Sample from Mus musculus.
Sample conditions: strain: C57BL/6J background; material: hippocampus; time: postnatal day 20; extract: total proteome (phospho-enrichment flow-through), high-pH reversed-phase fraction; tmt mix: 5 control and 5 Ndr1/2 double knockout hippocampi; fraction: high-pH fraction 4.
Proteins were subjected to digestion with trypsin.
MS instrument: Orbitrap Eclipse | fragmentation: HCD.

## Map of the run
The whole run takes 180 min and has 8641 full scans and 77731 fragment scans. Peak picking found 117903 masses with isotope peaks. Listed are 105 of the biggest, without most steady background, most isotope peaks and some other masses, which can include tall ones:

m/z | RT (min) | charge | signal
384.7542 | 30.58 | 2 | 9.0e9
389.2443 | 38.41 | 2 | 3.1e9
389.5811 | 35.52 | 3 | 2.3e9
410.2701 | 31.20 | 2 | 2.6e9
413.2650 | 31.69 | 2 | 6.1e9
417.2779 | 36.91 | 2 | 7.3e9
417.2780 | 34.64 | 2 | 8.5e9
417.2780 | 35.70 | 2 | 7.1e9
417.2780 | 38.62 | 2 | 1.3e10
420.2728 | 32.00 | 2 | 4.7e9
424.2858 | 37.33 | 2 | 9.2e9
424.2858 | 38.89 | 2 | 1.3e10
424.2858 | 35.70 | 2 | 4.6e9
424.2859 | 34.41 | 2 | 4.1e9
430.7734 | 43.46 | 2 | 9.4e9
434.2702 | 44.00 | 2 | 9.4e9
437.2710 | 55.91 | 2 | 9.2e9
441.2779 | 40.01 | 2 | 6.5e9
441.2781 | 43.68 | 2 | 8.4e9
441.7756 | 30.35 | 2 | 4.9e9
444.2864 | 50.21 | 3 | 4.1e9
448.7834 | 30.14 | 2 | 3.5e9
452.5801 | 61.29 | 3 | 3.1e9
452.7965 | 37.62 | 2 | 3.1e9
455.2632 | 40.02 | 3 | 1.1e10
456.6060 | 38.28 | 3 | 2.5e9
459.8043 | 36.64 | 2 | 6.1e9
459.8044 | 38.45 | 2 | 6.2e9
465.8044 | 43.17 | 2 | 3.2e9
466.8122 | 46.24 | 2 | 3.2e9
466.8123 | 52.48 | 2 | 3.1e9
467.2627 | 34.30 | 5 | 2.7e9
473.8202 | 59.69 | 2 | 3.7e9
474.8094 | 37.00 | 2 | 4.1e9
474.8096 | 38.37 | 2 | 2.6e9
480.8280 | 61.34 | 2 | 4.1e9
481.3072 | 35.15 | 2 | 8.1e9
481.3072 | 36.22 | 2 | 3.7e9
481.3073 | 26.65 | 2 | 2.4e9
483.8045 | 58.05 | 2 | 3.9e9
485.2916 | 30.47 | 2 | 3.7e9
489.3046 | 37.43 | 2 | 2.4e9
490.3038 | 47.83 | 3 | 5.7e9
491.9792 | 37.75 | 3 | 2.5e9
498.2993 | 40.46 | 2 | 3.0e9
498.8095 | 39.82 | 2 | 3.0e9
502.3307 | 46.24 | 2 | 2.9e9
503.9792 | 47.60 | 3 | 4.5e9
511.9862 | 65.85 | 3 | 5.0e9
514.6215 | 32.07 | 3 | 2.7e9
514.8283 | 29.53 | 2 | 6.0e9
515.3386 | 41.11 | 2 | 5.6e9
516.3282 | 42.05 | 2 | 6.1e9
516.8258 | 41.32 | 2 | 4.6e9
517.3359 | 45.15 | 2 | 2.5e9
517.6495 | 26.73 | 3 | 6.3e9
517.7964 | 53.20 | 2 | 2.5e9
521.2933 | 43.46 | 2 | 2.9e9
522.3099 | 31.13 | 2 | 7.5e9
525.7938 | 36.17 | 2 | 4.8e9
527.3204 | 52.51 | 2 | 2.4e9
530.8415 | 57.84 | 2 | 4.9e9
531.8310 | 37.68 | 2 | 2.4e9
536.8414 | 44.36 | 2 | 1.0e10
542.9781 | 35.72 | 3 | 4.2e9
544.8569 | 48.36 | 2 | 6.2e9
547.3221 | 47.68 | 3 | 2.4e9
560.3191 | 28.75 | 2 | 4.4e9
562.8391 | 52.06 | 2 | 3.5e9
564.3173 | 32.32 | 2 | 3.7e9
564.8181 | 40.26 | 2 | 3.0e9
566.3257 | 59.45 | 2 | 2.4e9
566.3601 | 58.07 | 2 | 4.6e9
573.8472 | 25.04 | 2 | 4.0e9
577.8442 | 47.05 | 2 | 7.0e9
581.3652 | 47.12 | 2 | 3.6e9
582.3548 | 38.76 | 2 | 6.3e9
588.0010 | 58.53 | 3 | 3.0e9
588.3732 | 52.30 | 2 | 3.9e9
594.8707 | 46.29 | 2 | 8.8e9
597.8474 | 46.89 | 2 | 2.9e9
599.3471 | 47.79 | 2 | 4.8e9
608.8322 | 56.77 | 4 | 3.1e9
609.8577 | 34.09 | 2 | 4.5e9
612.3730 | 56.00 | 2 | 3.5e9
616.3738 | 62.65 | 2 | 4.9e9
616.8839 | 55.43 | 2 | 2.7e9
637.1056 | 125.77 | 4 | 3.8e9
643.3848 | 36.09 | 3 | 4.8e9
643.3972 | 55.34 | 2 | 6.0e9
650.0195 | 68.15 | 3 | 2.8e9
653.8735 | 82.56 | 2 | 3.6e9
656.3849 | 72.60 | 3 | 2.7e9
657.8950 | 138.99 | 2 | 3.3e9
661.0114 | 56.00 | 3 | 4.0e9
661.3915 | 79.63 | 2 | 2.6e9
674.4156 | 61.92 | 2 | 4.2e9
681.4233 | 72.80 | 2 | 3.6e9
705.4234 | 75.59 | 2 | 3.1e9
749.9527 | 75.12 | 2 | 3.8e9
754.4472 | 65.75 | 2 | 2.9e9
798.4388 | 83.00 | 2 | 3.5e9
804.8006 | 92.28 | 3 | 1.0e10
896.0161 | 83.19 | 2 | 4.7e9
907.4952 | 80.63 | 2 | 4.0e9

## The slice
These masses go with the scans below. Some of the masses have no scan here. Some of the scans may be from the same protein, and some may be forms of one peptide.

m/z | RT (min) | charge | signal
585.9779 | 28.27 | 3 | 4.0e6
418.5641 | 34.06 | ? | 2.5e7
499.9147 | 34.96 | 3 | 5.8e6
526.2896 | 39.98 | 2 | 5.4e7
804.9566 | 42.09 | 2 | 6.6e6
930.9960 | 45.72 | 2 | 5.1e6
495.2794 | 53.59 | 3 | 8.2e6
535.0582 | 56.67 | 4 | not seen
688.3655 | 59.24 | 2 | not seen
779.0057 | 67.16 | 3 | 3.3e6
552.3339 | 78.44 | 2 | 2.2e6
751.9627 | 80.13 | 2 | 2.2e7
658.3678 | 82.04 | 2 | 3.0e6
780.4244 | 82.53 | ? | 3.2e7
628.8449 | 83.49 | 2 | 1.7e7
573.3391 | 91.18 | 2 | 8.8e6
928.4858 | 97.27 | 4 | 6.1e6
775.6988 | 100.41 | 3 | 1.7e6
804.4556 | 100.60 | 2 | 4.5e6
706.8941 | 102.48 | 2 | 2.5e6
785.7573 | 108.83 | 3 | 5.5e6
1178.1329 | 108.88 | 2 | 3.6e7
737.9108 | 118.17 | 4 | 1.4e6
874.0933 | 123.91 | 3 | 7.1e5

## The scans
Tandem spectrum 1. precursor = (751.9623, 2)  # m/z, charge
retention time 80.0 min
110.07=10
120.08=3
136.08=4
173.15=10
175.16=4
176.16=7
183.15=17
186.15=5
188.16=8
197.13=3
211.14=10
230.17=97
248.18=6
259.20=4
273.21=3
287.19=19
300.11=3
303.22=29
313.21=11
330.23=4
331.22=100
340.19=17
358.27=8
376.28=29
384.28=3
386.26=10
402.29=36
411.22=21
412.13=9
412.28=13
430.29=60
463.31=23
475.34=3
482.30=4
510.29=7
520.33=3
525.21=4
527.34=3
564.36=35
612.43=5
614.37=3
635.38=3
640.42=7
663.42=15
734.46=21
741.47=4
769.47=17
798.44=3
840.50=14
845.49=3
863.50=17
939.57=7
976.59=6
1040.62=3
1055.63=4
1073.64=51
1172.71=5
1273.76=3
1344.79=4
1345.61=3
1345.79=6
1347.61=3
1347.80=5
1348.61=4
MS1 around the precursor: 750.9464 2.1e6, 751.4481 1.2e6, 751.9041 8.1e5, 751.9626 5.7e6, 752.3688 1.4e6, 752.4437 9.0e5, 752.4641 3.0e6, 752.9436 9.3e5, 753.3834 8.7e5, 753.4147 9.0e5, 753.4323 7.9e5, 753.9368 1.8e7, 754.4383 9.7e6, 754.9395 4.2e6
Peaks accounted for: 376.28 [y1 +K[+229.1629]], 463.31 [y2 +S], 564.36 [y3 +T], 663.42 [y4 +V], 734.46 [y5 +A], 863.50 [y6 +E], 976.59 [y7 +I], 1073.64 [y8 +P], 1172.71 [y9 +V], 331.22 [b1 +[+229.1629]-T], 430.29 [b2 +V], 527.34 [b3 +P], 640.42 [b4 +I], 769.47 [b5 +E], 840.50 [b6 +A], 939.57 [b7 +V], 1040.62 [b8 +T], 358.27 [y1-H2O], 845.49 [y6-H2O], 1055.63 [y8-H2O], 412.28 [b2-H2O], 303.22 [a1], 402.29 [a2], 612.43 [a4], 741.47 [a5], 183.15 [internal-PI-CO], 197.13 [internal-VP], 211.14 [internal-PI], 340.19 [internal-PIE], 411.22 [internal-PIEA], 510.29 [internal-PIEAV], 230.17 [cleaved tag]
Candidates:
1. [+229.1629]-TVPIEAVTSK[+229.1629], firm, 99%

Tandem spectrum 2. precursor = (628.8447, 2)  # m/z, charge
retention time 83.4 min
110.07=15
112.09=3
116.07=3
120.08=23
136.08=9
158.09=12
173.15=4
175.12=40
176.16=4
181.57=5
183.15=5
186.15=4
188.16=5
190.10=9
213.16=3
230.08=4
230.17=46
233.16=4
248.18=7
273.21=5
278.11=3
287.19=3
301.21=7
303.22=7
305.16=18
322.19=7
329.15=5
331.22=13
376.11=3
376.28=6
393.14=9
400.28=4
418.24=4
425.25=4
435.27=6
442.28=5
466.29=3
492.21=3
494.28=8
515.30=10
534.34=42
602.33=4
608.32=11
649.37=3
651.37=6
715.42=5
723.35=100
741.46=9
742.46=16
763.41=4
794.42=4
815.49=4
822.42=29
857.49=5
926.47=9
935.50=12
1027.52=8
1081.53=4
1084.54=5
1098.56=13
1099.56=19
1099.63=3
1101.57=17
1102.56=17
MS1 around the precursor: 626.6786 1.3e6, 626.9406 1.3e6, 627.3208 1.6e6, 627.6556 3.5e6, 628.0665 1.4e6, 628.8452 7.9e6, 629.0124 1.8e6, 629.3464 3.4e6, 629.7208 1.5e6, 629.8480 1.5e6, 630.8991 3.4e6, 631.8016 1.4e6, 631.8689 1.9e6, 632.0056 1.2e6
Peaks accounted for: 175.12 [y1 +R], 322.19 [y2 +F], 435.27 [y3 +L], 534.34 [y4 +V], 649.37 [y5 +D], 763.41 [y6 +N], 926.47 [y7 +Y], 331.22 [b1 +[+229.1629]-T], 494.28 [b2 +Y], 608.32 [b3 +N], 723.35 [b4 +D], 822.42 [b5 +V], 935.50 [b6 +L], 158.09 [y1-NH3], 305.16 [y2-NH3], 418.24 [y3-NH3], 303.22 [a1], 466.29 [a2], 794.42 [a5], 213.16 [internal-VL], 230.08 [internal-ND], 278.11 [internal-YN], 329.15 [internal-NDV], 393.14 [internal-YND], 492.21 [internal-YNDV], 112.09 [R-NH3 immonium], 120.08 [F immonium], 136.08 [Y immonium], 230.17 [cleaved tag]
Candidates:
1. [+229.1629]-TYNDVLFR, firm, 99%

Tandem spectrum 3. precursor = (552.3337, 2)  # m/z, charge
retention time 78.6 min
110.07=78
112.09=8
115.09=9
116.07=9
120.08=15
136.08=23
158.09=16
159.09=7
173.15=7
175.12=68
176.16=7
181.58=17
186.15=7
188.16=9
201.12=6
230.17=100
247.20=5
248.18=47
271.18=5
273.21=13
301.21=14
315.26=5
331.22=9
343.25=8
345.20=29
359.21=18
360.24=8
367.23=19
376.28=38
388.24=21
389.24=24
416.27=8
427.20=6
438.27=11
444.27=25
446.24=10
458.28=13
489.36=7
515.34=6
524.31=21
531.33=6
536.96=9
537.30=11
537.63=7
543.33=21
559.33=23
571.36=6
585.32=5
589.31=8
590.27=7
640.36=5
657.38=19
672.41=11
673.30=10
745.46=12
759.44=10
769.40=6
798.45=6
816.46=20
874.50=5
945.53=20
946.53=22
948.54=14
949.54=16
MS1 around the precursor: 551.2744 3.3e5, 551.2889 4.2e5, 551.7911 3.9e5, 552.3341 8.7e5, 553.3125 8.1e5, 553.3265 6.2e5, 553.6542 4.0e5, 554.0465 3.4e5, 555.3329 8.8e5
Peaks accounted for: 175.12 [y1 +R], 745.46 [y7], 359.21 [b1 +[+229.1629]-E], 446.24 [b2 +S], 559.33 [b3 +L], 672.41 [b4 +L], 759.44 [b5 +S], 816.46 [b6 +G], 158.09 [y1-NH3], 271.18 [y2-NH3], 798.45 [b6-H2O], 331.22 [a1], 531.33 [a3], 543.33 [p-H2O 2+], 112.09 [R-NH3 immonium], 230.17 [cleaved tag]
Candidates:
1. [+229.1629]-ESLLSGIR, firm, 99%

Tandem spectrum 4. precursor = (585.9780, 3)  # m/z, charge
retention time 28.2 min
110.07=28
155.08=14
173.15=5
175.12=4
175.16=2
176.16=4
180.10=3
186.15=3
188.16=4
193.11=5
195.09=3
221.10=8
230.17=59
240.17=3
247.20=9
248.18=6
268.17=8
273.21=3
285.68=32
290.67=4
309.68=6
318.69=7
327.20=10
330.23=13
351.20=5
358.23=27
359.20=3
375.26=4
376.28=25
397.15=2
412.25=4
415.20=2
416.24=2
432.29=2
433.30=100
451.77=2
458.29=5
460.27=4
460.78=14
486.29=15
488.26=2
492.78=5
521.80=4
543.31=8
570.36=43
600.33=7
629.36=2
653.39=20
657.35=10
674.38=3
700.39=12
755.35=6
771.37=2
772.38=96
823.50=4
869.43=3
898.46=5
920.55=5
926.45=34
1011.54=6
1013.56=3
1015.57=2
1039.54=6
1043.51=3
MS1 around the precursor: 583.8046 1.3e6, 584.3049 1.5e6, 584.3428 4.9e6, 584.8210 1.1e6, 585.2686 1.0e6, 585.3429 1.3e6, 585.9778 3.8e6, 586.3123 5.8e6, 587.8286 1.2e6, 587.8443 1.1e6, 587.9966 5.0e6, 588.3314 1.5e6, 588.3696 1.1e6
Peaks accounted for: 376.28 [y1 +K[+229.1629]], 433.30 [y2 +G], 570.36 [y3 +H], 285.68 [y3 2+], 359.20 [y4 2+ +M[+15.9949]], 492.78 [y7 2+ +PGL], 358.23 [b1 +[+229.1629]-Q], 486.29 [b2 +Q], 543.31 [b3 +G], 600.33 [b4 +G], 657.35 [b5 +G], 772.38 [b6 +D], 869.43 [b7 +P], 926.45 [b8 +G], 1039.54 [b9 +L], 653.39 [y4-CH4SO], 327.20 [y4-CH4SO 2+], 823.50 [y6-CH4SO], 920.55 [y7-CH4SO], 460.78 [y7-CH4SO 2+], 755.35 [b6-NH3], 330.23 [a1], 458.29 [a2], 629.36 [a5], 898.46 [a8], 1011.54 [a9], 155.08 [internal-PG], 195.09 [internal-HG], 268.17 [internal-PGL], 415.20 [internal-PGLM[+15.9949]], 110.07 [H immonium], 230.17 [cleaved tag]
Candidates:
1. [+229.1629]-QQGGGDPGLM[+15.9949]HGK[+229.1629], firm, 99%

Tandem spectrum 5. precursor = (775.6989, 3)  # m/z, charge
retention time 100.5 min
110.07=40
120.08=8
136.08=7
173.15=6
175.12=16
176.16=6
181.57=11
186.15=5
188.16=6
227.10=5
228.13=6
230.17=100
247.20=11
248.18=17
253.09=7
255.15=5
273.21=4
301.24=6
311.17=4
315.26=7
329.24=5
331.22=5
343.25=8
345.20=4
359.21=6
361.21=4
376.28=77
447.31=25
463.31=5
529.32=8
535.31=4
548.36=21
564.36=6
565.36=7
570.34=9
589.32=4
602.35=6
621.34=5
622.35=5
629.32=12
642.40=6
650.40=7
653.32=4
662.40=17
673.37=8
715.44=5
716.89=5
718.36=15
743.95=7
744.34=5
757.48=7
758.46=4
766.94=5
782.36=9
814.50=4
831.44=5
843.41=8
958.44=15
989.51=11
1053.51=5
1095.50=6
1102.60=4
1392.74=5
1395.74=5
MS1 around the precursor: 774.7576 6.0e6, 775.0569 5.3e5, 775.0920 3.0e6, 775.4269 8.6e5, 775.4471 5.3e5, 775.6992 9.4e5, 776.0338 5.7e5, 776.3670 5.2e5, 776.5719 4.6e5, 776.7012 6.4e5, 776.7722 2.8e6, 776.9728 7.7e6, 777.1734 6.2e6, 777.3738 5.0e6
Peaks accounted for: 175.12 [y1 +R], 359.21 [b1 +[+229.1629]-E], 653.32 [b3 +M[+15.9949]F], 782.36 [b4 +E], 1053.51 [b7 +ITG], 629.32 [y5-CH4SO], 744.34 [y6-CH4SO], 843.41 [y7-CH4SO], 958.44 [y8-CH4SO], 1095.50 [y9-CH4SO], 589.32 [b3-CH4SO], 718.36 [b4-CH4SO], 831.44 [b5-CH4SO], 989.51 [b7-CH4SO], 1102.60 [b8-CH4SO], 331.22 [a1], 110.07 [H immonium], 120.08 [F immonium], 230.17 [cleaved tag]
Candidates:
1. [+229.1629]-EM[+15.9949]FEITGLHDVDQGWM[+15.9949]R, good, 90%

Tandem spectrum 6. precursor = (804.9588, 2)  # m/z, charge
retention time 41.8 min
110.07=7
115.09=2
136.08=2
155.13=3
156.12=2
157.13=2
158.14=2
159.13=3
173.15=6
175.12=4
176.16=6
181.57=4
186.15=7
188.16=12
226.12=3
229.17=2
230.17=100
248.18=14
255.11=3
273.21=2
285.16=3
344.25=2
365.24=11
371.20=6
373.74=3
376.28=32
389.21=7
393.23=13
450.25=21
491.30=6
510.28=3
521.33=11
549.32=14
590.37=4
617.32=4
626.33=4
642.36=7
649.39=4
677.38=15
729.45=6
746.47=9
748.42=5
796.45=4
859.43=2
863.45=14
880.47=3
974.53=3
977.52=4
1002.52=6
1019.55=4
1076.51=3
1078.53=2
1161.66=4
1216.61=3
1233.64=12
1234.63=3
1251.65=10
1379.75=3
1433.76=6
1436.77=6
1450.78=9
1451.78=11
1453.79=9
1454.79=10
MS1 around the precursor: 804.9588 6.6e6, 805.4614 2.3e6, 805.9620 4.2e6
Peaks accounted for: 376.28 [y1 +K[+229.1629]], 491.30 [y2 +D], 590.37 [y3 +V], 746.47 [y4 +R], 393.23 [b1 +[+229.1629]-Y], 450.25 [b2 +G], 549.32 [b3 +V], 677.38 [b4 +Q], 748.42 [b5 +A], 863.45 [b6 +D], 1019.55 [b7 +R], 510.28 [b7 2+], 1233.64 [b9 +VD], 617.32 [b9 2+], 729.45 [y4-NH3], 1002.52 [b7-NH3], 1216.61 [b9-NH3], 365.24 [a1], 521.33 [a3], 649.39 [a4], 796.45 [p-NH3 2+], 285.16 [internal-GVQ], 371.20 [internal-DRV], 136.08 [Y immonium], 230.17 [cleaved tag]
Candidates:
1. [+229.1629]-YGVQADRVDK[+229.1629], firm, 99%

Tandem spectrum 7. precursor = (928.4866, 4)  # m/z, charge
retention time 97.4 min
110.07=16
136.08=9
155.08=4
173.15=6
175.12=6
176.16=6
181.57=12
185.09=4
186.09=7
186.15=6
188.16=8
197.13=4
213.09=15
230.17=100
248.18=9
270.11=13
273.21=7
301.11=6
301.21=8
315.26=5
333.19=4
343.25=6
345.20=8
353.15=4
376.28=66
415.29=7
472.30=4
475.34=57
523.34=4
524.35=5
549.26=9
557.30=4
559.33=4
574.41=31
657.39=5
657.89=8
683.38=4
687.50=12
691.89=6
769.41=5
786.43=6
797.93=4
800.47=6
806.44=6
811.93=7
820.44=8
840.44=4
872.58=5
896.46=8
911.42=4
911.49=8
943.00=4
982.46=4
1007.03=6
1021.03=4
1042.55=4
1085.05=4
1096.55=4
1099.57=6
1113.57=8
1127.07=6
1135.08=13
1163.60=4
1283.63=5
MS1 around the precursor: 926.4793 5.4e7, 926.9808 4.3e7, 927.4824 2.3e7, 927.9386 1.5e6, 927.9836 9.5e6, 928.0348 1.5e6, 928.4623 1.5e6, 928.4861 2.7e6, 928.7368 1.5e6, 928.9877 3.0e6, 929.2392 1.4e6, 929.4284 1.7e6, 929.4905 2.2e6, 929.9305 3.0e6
Peaks accounted for: 376.28 [y1 +K[+229.1629]], 475.34 [y2 +V], 574.41 [y3 +V], 687.50 [y4 +L], 872.58 [y6 +GQ], 301.21 [b1 +[+229.1629]-A], 657.39 [b4 +RAE], 786.43 [b5 +E], 557.30 [b9 2+], 691.89 [b11 2+ +LR], 820.44 [b13 2+ +QE], 1021.03 [b16 2+ +LC[+57.0215]Q], 1085.05 [b18 2+ +AG], 1283.63 [b23 2+], 769.41 [b5-NH3], 840.44 [b6-NH3], 1096.55 [b9-NH3], 683.38 [b11-NH3 2+], 811.93 [b13-NH3 2+], 273.21 [a1], 155.08 [internal-GP], 185.09 [internal-PD-CO], 186.09 [internal-GQ], 213.09 [internal-PD], 270.11 [internal-GPD], 301.11 [internal-DGQ], 230.17 [cleaved tag]
Candidates:
1. [+229.1629]-ARAEEAAGQLRQELC[+57.0215]QAGGAGPDGTDGQLVVK[+229.1629], good, 90%

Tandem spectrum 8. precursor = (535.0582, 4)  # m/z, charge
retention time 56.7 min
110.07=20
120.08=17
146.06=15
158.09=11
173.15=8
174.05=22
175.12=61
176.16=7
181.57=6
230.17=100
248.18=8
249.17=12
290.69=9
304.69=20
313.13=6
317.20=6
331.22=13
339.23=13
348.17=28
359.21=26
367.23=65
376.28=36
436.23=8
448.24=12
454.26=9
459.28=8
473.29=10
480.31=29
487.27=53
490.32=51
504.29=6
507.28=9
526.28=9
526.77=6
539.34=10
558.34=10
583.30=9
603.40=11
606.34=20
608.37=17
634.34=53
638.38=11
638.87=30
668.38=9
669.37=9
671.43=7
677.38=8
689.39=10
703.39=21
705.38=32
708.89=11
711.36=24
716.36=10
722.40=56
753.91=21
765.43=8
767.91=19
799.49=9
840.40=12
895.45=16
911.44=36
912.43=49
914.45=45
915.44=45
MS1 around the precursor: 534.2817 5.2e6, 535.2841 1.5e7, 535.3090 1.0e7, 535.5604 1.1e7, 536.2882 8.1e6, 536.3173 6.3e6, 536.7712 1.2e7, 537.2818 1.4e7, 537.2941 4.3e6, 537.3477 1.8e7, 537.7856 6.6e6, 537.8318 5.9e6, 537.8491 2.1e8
Peaks accounted for: 376.28 [y1 +K[+229.1629]], 490.32 [y2 +N], 603.40 [y3 +L], 708.89 [y10 2+], 765.43 [y11 2+ +L], 367.23 [b1 +[+229.1629]-H], 480.31 [b2 +L], 608.37 [b3 +Q], 304.69 [b3 2+], 638.87 [b9 2+], 703.39 [b10 2+ +E], 767.91 [b11 2+ +E], 473.29 [y2-NH3], 339.23 [a1], 110.07 [H immonium], 230.17 [cleaved tag]
Candidates:
1. [+229.1629]-HLQLAVRNDEELNK[+229.1629], firm, 99%

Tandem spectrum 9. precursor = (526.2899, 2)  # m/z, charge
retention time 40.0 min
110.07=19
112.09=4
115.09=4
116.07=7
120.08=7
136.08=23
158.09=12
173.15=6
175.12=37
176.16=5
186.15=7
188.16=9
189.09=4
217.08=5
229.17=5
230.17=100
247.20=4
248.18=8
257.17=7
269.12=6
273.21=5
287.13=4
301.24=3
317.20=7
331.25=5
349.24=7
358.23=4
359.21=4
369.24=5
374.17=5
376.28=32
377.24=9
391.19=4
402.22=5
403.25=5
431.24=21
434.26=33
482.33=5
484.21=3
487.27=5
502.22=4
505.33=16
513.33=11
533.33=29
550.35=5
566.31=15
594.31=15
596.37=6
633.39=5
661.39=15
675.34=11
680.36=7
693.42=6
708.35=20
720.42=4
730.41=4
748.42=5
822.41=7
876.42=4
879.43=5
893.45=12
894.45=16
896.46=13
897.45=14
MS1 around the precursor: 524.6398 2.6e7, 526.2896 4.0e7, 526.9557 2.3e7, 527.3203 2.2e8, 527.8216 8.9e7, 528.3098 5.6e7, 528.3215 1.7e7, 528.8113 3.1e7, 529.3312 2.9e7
Peaks accounted for: 175.12 [y1 +R], 391.19 [y3 +SE], 675.34 [y6 +GVQ], 377.24 [b1 +[+229.1629]-F], 434.26 [b2 +G], 533.33 [b3 +V], 661.39 [b4 +Q], 748.42 [b5 +S], 158.09 [y1-NH3], 287.13 [y2-NH3], 374.17 [y3-NH3], 502.22 [y4-NH3], 730.41 [b5-H2O], 349.24 [a1], 505.33 [a3], 633.39 [a4], 720.42 [a5], 112.09 [R-NH3 immonium], 120.08 [F immonium], 230.17 [cleaved tag]
Candidates:
1. [+229.1629]-FGVQSER, firm, 98%

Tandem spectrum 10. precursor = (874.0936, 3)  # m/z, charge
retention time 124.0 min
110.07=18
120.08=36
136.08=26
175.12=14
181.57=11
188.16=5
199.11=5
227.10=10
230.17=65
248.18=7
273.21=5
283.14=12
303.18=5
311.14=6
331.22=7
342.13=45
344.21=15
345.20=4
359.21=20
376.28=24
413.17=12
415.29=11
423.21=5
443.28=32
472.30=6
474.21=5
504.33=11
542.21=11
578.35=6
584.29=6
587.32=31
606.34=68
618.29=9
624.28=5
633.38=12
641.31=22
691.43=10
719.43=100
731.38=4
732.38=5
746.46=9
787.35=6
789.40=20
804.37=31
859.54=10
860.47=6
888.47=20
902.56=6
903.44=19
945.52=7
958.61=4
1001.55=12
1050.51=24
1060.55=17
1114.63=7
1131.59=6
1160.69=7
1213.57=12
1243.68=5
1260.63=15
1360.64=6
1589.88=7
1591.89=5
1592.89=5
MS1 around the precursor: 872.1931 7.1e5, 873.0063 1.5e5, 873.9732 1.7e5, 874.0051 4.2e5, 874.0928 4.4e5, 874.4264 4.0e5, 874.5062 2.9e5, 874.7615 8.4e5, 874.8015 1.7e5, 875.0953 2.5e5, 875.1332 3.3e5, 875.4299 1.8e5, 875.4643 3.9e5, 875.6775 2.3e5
Peaks accounted for: 175.12 [y1 +R], 303.18 [y2 +Q], 584.29 [y5 +GSH], 641.31 [y6 +G], 804.37 [y7 +Y], 903.44 [y8 +V], 1050.51 [y9 +F], 1213.57 [y10 +Y], 1360.64 [y11 +F], 344.21 [b1 +[+229.1629]-N], 443.28 [b2 +V], 606.34 [b3 +Y], 719.43 [b4 +L], 945.52 [b6 +PE], 1060.55 [b7 +D], 1131.59 [b8 +A], 1260.63 [b9 +E], 423.21 [y3-NH3], 624.28 [y6-NH3], 787.35 [y7-NH3], 415.29 [a2], 578.35 [a3], 691.43 [a4], 199.11 [internal-PE-CO], 227.10 [internal-PE], 283.14 [internal-FY-CO], 311.14 [internal-FY], 342.13 [internal-PED], 413.17 [internal-PEDA], 542.21 [internal-PEDAE], 110.07 [H immonium], 120.08 [F immonium], 136.08 [Y immonium], 230.17 [cleaved tag]
Candidates:
1. [+229.1629]-NVYLPEDAEFYFVYGGSHQR, firm, 99%

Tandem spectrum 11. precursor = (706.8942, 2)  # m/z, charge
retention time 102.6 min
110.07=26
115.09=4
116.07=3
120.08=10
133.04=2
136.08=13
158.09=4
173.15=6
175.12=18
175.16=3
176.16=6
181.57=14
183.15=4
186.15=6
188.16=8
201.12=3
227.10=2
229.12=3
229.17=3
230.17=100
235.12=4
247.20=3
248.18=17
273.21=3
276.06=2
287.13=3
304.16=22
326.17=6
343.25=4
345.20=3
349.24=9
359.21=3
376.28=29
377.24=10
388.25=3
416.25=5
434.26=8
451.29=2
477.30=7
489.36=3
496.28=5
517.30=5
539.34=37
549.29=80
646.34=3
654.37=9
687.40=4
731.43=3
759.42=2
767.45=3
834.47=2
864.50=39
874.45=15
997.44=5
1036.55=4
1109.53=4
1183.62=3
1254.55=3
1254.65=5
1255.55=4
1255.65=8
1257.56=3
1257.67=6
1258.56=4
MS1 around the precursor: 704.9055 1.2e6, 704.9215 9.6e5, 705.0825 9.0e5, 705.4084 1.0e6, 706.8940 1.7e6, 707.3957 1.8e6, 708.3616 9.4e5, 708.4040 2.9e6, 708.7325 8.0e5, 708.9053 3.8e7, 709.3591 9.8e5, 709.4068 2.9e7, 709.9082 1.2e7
Peaks accounted for: 376.28 [y1 +K[+229.1629]], 539.34 [y2 +Y], 654.37 [y3 +D], 767.45 [y4 +L], 864.50 [y5 +P], 1036.55 [y7 +GD], 377.24 [b1 +[+229.1629]-F], 434.26 [b2 +G], 549.29 [b3 +D], 646.34 [b4 +P], 759.42 [b5 +L], 874.45 [b6 +D], 416.25 [b2-H2O], 349.24 [a1], 731.43 [a5], 201.12 [internal-LD-CO], 229.12 [internal-LD], 326.17 [internal-DPL], 120.08 [F immonium], 136.08 [Y immonium], 230.17 [cleaved tag]
Candidates:
1. [+229.1629]-FGDPLDYK[+229.1629], firm, 99%
Likely co-fragmented peptide: [+229.1629]-WTLGFC[+57.0215]DER (2+), giving 175.12 [y1], 304.16 [y2], 517.30 [b2], 687.40 [b4], 834.47 [b5], 997.44 [y8], 1109.53 [b7]

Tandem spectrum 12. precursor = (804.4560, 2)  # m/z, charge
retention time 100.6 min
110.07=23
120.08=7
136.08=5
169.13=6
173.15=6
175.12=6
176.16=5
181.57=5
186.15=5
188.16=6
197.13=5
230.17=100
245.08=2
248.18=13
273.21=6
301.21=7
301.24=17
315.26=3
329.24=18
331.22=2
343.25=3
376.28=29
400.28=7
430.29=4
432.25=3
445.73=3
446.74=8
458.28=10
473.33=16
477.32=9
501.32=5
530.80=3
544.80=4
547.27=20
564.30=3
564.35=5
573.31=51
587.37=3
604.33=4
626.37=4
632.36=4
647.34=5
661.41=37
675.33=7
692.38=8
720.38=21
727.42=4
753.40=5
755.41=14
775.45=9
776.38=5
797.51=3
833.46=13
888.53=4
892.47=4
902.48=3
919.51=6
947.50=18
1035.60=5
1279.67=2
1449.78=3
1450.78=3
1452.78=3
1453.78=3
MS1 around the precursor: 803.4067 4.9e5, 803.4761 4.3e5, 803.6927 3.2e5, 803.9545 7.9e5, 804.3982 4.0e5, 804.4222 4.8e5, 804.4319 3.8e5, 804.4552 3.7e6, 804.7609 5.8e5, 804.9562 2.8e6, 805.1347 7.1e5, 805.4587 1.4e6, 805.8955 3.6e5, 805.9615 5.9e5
Peaks accounted for: 376.28 [y1 +K[+229.1629]], 477.32 [y2 +T], 564.35 [y3 +S], 661.41 [y4 +P], 775.45 [y5 +N], 888.53 [y6 +L], 1035.60 [y7 +F], 1279.67 [y9 +ED], 329.24 [b1 +[+229.1629]-V], 458.28 [b2 +E], 573.31 [b3 +D], 720.38 [b4 +F], 833.46 [b5 +L], 947.50 [b6 +N], 301.24 [a1], 430.29 [a2], 692.38 [a4], 919.51 [a6], 245.08 [internal-ED], 120.08 [F immonium], 230.17 [cleaved tag]
Candidates:
1. [+229.1629]-VEDFLNPSTK[+229.1629], firm, 99%

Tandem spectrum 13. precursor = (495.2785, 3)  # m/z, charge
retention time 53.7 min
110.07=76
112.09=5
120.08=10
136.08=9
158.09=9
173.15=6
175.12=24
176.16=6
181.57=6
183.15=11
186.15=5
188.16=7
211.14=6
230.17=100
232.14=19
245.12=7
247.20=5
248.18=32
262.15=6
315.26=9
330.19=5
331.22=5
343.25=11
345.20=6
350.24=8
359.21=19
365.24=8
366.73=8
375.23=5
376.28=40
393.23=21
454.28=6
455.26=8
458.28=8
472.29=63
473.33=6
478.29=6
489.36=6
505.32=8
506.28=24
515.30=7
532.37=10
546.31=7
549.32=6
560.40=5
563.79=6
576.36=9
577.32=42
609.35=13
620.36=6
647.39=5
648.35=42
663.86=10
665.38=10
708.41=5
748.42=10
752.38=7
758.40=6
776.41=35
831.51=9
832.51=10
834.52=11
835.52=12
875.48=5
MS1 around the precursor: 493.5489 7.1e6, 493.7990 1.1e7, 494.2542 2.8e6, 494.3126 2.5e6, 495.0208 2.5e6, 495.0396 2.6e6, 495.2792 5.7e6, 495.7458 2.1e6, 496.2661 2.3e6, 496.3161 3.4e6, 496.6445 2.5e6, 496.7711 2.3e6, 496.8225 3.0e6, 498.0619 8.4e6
Peaks accounted for: 175.12 [y1 +R], 262.15 [y2 +S], 375.23 [y3 +L], 472.29 [y4 +P], 609.35 [y5 +H], 708.41 [y6 +V], 359.21 [b1 +[+229.1629]-E], 506.28 [b2 +F], 577.32 [b3 +A], 648.35 [b4 +A], 776.41 [b5 +Q], 875.48 [b6 +V], 158.09 [y1-NH3], 245.12 [y2-NH3], 454.28 [y4-H2O], 455.26 [y4-NH3], 758.40 [b5-H2O], 331.22 [a1], 478.29 [a2], 549.32 [a3], 620.36 [a4], 748.42 [a5], 183.15 [internal-PL-CO], 211.14 [internal-PL], 110.07 [H immonium], 112.09 [R-NH3 immonium], 120.08 [F immonium], 230.17 [cleaved tag]
Candidates:
1. [+229.1629]-EFAAQVHPLSR, firm, 99%

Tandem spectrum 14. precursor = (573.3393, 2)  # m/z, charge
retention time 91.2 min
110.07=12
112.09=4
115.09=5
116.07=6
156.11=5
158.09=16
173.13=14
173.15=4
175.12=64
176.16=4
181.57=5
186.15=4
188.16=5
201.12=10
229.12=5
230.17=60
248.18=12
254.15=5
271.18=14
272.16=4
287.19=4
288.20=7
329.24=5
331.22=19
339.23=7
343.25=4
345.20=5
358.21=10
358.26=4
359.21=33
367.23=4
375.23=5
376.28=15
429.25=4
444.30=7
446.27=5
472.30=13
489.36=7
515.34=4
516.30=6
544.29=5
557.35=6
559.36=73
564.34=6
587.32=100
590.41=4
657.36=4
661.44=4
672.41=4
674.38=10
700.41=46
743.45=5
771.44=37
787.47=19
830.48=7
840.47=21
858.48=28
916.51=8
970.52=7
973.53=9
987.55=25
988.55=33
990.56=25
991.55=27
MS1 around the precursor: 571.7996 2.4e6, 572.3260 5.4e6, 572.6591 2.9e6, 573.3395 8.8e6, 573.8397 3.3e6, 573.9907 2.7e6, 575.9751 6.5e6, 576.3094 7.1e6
Peaks accounted for: 175.12 [y1 +R], 288.20 [y2 +L], 375.23 [y3 +S], 446.27 [y4 +A], 559.36 [y5 +L], 674.38 [y6 +D], 787.47 [y7 +L], 359.21 [b1 +[+229.1629]-E], 472.30 [b2 +L], 587.32 [b3 +D], 700.41 [b4 +L], 771.44 [b5 +A], 858.48 [b6 +S], 158.09 [y1-NH3], 271.18 [y2-NH3], 358.21 [y3-NH3], 429.25 [y4-NH3], 657.36 [y6-NH3], 840.47 [b6-H2O], 331.22 [a1], 444.30 [a2], 672.41 [a4], 743.45 [a5], 830.48 [a6], 564.34 [p-H2O 2+], 173.13 [internal-SL-CO], 201.12 [internal-SL], 229.12 [internal-LD], 254.15 [internal-LAS-H2O], 272.16 [internal-LAS], 112.09 [R-NH3 immonium], 230.17 [cleaved tag]
Candidates:
1. [+229.1629]-ELDLASLR, firm, 99%

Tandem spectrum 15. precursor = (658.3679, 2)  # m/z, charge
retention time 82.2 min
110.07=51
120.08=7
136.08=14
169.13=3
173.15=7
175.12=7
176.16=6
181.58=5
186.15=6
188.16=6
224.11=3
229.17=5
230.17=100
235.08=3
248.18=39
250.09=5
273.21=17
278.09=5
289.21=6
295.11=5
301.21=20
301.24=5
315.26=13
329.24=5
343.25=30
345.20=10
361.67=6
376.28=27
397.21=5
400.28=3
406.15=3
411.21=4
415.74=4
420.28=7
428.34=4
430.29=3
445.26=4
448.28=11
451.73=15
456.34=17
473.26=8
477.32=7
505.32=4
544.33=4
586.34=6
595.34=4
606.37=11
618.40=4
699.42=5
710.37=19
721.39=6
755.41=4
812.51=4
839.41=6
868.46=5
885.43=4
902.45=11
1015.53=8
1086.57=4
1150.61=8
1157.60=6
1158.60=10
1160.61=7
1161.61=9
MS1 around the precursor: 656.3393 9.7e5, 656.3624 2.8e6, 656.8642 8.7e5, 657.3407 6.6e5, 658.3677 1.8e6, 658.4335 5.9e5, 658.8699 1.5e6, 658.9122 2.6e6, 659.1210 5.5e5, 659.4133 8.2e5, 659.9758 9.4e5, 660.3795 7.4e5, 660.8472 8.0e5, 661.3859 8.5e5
Peaks accounted for: 376.28 [y1 +K[+229.1629]], 477.32 [y2 +T], 606.37 [y3 +E], 721.39 [y4 +D], 868.46 [y5 +F], 1015.53 [y6 +F], 301.21 [b1 +[+229.1629]-A], 448.28 [b2 +F], 595.34 [b3 +F], 710.37 [b4 +D], 839.41 [b5 +E], 273.21 [a1], 420.28 [a2], 120.08 [F immonium], 230.17 [cleaved tag]
Candidates:
1. [+229.1629]-AFFDETK[+229.1629], firm, 99%

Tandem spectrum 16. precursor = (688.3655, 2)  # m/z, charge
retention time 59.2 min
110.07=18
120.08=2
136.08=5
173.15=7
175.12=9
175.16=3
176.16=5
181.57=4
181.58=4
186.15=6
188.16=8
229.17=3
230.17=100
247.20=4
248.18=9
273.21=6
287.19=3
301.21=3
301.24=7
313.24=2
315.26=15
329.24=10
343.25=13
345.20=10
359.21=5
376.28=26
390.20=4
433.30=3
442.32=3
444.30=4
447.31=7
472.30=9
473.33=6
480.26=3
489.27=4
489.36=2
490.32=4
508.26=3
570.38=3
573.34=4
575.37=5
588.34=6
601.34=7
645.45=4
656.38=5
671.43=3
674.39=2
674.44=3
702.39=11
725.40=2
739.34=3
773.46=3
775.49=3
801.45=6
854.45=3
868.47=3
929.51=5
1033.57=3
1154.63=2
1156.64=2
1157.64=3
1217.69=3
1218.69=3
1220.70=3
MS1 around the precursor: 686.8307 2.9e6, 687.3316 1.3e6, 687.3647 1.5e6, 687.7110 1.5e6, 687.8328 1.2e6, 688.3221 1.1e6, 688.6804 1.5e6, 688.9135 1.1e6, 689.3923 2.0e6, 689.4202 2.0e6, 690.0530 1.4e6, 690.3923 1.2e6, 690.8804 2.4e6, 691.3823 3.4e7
Peaks accounted for: 376.28 [y1 +K[+229.1629]], 433.30 [y2 +G], 490.32 [y3 +G], 868.47 [y7], 345.20 [b1 +[+229.1629]-D], 508.26 [b2 +Y], 739.34 [b5 +SSG], 480.26 [a2], 120.08 [F immonium], 136.08 [Y immonium], 230.17 [cleaved tag]
Candidates:
1. [+229.1629]-DYSSGFGGK[+229.1629], good, 90%
Likely co-fragmented peptide: [+229.1629]-LEETVQAK[+229.1629] (2+), giving 447.31 [y2], 472.30 [b2], 575.37 [y3], 601.34 [b3], 674.44 [y4], 702.39 [b4], 775.49 [y5], 801.45 [b5], 929.51 [b6], 1033.57 [y7]

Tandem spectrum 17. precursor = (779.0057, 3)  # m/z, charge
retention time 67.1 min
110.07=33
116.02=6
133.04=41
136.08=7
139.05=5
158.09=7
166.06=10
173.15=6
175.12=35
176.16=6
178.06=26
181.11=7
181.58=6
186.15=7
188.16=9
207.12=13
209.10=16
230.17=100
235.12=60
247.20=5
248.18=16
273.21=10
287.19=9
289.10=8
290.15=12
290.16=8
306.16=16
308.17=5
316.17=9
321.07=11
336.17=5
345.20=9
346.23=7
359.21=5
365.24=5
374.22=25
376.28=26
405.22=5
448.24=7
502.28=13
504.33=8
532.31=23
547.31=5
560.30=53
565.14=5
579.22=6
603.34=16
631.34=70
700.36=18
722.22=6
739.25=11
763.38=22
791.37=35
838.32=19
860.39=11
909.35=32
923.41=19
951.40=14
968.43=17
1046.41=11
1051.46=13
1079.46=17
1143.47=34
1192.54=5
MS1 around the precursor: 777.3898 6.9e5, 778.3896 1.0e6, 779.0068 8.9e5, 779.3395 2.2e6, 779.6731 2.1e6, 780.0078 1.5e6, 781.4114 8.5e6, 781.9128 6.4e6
Peaks accounted for: 175.12 [y1 +R], 290.15 [y2 +D], 579.22 [y4 +C[+57.0215]E], 739.25 [y5 +C[+57.0215]], 838.32 [y6 +V], 909.35 [y7 +A], 1046.41 [y8 +H], 1143.47 [y9 +P], 287.19 [b1 +[+229.1629]-G], 374.22 [b2 +S], 560.30 [b3 +W], 631.34 [b4 +A], 791.37 [b5 +C[+57.0215]], 951.40 [b6 +C[+57.0215]], 1079.46 [b7 +Q], 1192.54 [b8 +L], 158.09 [y1-NH3], 722.22 [y5-NH3], 346.23 [a2], 532.31 [a3], 603.34 [a4], 763.38 [a5], 923.41 [a6], 1051.46 [a7], 181.11 [internal-HA-CO], 207.12 [internal-PH-CO], 209.10 [internal-HA], 235.12 [internal-PH], 289.10 [internal-C[+57.0215]Q], 306.16 [internal-PHA], 308.17 [internal-HAV], 321.07 [internal-C[+57.0215]C[+57.0215]], 405.22 [internal-PHAV], 565.14 [internal-C[+57.0215]C[+57.0215]ED], 110.07 [H immonium], 133.04 [C(cam) immonium], 230.17 [cleaved tag]
Candidates:
1. [+229.1629]-GSWAC[+57.0215]C[+57.0215]QLPHAVC[+57.0215]C[+57.0215]EDR, firm, 99%

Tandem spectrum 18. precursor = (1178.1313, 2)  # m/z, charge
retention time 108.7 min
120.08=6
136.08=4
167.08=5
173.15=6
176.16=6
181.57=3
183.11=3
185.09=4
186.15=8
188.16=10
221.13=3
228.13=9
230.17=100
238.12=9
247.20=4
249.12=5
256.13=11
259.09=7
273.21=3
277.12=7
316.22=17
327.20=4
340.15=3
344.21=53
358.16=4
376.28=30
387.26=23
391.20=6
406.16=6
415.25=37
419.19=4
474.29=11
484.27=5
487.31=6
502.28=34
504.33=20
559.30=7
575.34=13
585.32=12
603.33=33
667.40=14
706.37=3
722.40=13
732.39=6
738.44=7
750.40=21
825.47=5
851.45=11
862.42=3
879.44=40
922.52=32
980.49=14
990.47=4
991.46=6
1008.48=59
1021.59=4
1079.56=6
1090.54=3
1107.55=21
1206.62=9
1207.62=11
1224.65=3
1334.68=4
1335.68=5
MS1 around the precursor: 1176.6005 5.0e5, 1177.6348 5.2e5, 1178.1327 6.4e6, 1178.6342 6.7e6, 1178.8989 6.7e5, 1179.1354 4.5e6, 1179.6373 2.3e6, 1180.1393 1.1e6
Peaks accounted for: 376.28 [y1 +K[+229.1629]], 504.33 [y2 +Q], 667.40 [y3 +Y], 738.44 [y4 +A], 825.47 [y5 +S], 922.52 [y6 +P], 1021.59 [y7 +V], 344.21 [b1 +[+229.1629]-N], 415.25 [b2 +A], 502.28 [b3 +S], 603.33 [b4 +T], 750.40 [b5 +F], 879.44 [b6 +E], 1008.48 [b7 +E], 1107.55 [b8 +V], 1206.62 [b9 +V], 1334.68 [b10 +Q], 487.31 [y2-NH3], 484.27 [b3-H2O], 585.32 [b4-H2O], 732.39 [b5-H2O], 862.42 [b6-NH3], 990.47 [b7-H2O], 991.46 [b7-NH3], 316.22 [a1], 387.26 [a2], 474.29 [a3], 575.34 [a4], 722.40 [a5], 851.45 [a6], 980.49 [a7], 1079.56 [a8], 167.08 [internal-PS-H2O], 185.09 [internal-PS], 221.13 [internal-TF-CO], 228.13 [internal-VQ], 238.12 [internal-PSA-H2O], 249.12 [internal-TF], 256.13 [internal-PSA], 259.09 [internal-EE], 277.12 [internal-FE], 327.20 [internal-VVQ], 340.15 [internal-EEV-H2O], 358.16 [internal-EEV], 406.16 [internal-FEE], 419.19 [internal-PSAY], 120.08 [F immonium], 136.08 [Y immonium], 230.17 [cleaved tag], 1207.62 [b9 isotope], 1335.68 [b10 isotope]
Candidates:
1. [+229.1629]-NASTFEEVVQVPSAYQK[+229.1629], firm, 99%

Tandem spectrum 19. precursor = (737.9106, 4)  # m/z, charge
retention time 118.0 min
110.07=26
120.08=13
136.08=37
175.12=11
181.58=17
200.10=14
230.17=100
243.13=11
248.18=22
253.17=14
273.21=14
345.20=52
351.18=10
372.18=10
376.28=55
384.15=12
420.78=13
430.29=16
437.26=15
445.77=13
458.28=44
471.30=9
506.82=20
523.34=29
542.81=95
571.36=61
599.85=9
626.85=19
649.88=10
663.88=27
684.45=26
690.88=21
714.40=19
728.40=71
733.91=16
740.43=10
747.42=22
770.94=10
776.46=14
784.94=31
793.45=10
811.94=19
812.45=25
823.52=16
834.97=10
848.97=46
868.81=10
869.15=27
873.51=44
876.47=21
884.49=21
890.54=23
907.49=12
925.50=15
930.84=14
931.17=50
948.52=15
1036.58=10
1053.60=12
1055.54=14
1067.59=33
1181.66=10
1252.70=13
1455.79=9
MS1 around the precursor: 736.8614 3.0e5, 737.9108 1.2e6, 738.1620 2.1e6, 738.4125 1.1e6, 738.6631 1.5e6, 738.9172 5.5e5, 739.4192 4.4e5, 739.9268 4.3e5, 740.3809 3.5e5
Peaks accounted for: 376.28 [y1 +K[+229.1629]], 523.34 [y2 +F], 890.54 [y5 +PNR], 445.77 [y5 2+], 1053.60 [y6 +Y], 1181.66 [y7 +Q], 1252.70 [y8 +A], 626.85 [y8 2+], 690.88 [y9 2+ +Q], 747.42 [y10 2+ +L], 811.94 [y11 2+ +E], 876.47 [y12 2+ +E], 868.81 [y19 3+], 345.20 [b1 +[+229.1629]-D], 458.28 [b2 +I], 571.36 [b3 +I], 684.45 [b4 +L], 420.78 [b5 2+ +R], 542.81 [b7 2+ +ED], 663.88 [b9 2+ +LE], 1455.79 [b10 +E], 728.40 [b10 2+], 784.94 [b11 2+ +L], 848.97 [b12 2+ +Q], 884.49 [b13 2+ +A], 948.52 [b14 2+ +Q], 776.46 [y4-NH3], 873.51 [y5-NH3], 437.26 [y5-NH3 2+], 1036.58 [y6-NH3], 823.52 [b5-NH3], 1067.59 [b7-NH3], 430.29 [a2], 200.10 [internal-QA], 243.13 [internal-LE], 372.18 [internal-LEE], 120.08 [F immonium], 136.08 [Y immonium], 230.17 [cleaved tag], 812.45 [y11 2+ isotope], 869.15 [y19 3+ isotope]
Candidates:
1. [+229.1629]-DIILREDLEELQAQYPNRFK[+229.1629], firm, 99%

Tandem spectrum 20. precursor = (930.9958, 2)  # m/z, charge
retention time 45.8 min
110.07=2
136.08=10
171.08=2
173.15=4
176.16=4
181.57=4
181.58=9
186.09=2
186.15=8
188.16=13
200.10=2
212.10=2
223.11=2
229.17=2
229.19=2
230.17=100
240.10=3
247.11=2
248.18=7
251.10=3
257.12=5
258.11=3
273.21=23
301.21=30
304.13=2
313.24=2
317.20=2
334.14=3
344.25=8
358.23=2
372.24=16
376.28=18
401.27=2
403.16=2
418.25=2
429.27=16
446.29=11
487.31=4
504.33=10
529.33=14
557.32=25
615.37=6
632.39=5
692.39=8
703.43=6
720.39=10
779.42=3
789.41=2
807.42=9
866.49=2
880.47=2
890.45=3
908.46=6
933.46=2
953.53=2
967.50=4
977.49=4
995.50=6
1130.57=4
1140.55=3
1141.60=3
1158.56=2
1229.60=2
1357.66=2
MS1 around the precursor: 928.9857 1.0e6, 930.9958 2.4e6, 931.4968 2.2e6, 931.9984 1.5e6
Peaks accounted for: 376.28 [y1 +K[+229.1629]], 504.33 [y2 +Q], 632.39 [y3 +Q], 703.43 [y4 +A], 866.49 [y5 +Y], 953.53 [y6 +S], 1141.60 [y8 +ST], 301.21 [b1 +[+229.1629]-A], 372.24 [b2 +A], 429.27 [b3 +G], 557.32 [b4 +Q], 720.39 [b5 +Y], 807.42 [b6 +S], 908.46 [b7 +T], 995.50 [b8 +S], 1158.56 [b9 +Y], 1229.60 [b10 +A], 1357.66 [b11 +Q], 487.31 [y2-NH3], 615.37 [y3-NH3], 789.41 [b6-H2O], 890.45 [b7-H2O], 977.49 [b8-H2O], 1140.55 [b9-H2O], 273.21 [a1], 344.25 [a2], 401.27 [a3], 529.33 [a4], 692.39 [a5], 779.42 [a6], 880.47 [a7], 967.50 [a8], 1130.57 [a9], 186.09 [internal-GQ], 200.10 [internal-AQ], 223.11 [internal-YS-CO], 251.10 [internal-YS], 257.12 [internal-QQ], 136.08 [Y immonium], 230.17 [cleaved tag]
Candidates:
1. [+229.1629]-AAGQYSTSYAQQK[+229.1629], firm, 99%

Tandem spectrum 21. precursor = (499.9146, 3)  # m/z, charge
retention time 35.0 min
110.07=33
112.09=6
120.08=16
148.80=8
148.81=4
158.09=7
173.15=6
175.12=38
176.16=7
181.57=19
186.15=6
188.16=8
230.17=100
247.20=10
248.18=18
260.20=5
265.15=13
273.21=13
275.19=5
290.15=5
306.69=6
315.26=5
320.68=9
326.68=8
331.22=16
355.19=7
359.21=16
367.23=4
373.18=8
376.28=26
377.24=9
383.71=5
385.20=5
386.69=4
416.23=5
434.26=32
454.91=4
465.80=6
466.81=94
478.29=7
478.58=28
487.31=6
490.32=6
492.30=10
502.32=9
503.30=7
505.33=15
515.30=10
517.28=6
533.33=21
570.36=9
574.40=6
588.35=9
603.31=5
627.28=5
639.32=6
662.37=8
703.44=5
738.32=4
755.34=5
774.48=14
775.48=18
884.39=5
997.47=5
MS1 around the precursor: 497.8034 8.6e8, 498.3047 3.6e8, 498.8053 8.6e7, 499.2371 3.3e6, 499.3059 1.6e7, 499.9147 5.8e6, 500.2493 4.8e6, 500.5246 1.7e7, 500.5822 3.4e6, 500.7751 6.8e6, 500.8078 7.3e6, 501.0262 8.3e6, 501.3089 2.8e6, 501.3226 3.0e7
Peaks accounted for: 175.12 [y1 +R], 290.15 [y2 +D], 377.24 [b1 +[+229.1629]-F], 434.26 [b2 +G], 533.33 [b3 +V], 662.37 [b4 +E], 158.09 [y1-NH3], 373.18 [y3-CH4SO], 505.33 [a3], 478.58 [p-CH4SO 3+], 112.09 [R-NH3 immonium], 120.08 [F immonium], 230.17 [cleaved tag]
Candidates:
1. [+229.1629]-FGVEQDRM[+15.9949]DR, firm, 99%

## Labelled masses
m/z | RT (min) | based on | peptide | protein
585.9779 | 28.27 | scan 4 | [+229.1629]-QQGGGDPGLM[+15.9949]HGK[+229.1629] | Rdh14
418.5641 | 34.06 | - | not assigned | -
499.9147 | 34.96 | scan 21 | [+229.1629]-FGVEQDRM[+15.9949]DR | Cttn
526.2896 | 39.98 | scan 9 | [+229.1629]-FGVQSER | Cttn
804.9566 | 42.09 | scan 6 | [+229.1629]-YGVQADRVDK[+229.1629] | Cttn
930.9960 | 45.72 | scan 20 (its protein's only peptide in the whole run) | [+229.1629]-AAGQYSTSYAQQK[+229.1629] | Opa1 (rests on one peptide)
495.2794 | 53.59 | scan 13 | [+229.1629]-EFAAQVHPLSR | Arhgef28
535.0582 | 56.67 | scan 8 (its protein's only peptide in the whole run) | [+229.1629]-HLQLAVRNDEELNK[+229.1629] | H2ac21 (rests on one peptide)
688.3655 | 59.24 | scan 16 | [+229.1629]-DYSSGFGGK[+229.1629] | Cttn
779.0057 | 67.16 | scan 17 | [+229.1629]-GSWAC[+57.0215]C[+57.0215]QLPHAVC[+57.0215]C[+57.0215]EDR | Grn
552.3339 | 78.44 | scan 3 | [+229.1629]-ESLLSGIR | Arhgef28
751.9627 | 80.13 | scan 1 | [+229.1629]-TVPIEAVTSK[+229.1629] | Cttn
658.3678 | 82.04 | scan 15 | [+229.1629]-AFFDETK[+229.1629] | Itgam
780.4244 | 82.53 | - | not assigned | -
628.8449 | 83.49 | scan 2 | [+229.1629]-TYNDVLFR | Cldnd1
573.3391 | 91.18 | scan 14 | [+229.1629]-ELDLASLR | Rdh14
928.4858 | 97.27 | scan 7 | [+229.1629]-ARAEEAAGQLRQELC[+57.0215]QAGGAGPDGTDGQLVVK[+229.1629] | Rdh14
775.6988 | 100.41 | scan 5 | [+229.1629]-EM[+15.9949]FEITGLHDVDQGWM[+15.9949]R | Chid1
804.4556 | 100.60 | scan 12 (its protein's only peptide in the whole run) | [+229.1629]-VEDFLNPSTK[+229.1629] | Eef1akmt2 (rests on one peptide)
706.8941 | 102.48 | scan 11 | [+229.1629]-FGDPLDYK[+229.1629] | Itgam
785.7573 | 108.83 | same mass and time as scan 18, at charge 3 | [+229.1629]-NASTFEEVVQVPSAYQK[+229.1629] | Cttn
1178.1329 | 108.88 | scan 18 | [+229.1629]-NASTFEEVVQVPSAYQK[+229.1629] | Cttn
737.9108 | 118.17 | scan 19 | [+229.1629]-DIILREDLEELQAQYPNRFK[+229.1629] | Cyb5r1
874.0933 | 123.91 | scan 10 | [+229.1629]-NVYLPEDAEFYFVYGGSHQR | Arhgef28

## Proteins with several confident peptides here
- Scans 1, 6, 9, 16, 18 and 21: 6 peptides of Src substrate cortactin (Cttn, Q60598). These scans cover residues 88-97, 153-171, 273-279 and 320-346 of its 546 residues.
- Scans 3, 10 and 13: 3 peptides of Rho guanine nucleotide exchange factor 28 (Arhgef28, P97433). These scans cover residues 23-42, 545-552 and 746-756 of its 1700 residues.
- Scans 4, 7 and 14: 3 peptides of Retinol dehydrogenase 14 (Rdh14, Q9ERI6). These scans cover residues 33-45 and 79-118 of its 334 residues.
- Scans 11 and 15: 2 peptides of Integrin alpha-M (Itgam, P05555). These scans cover residues 262-269 and 689-695 of its 1153 residues.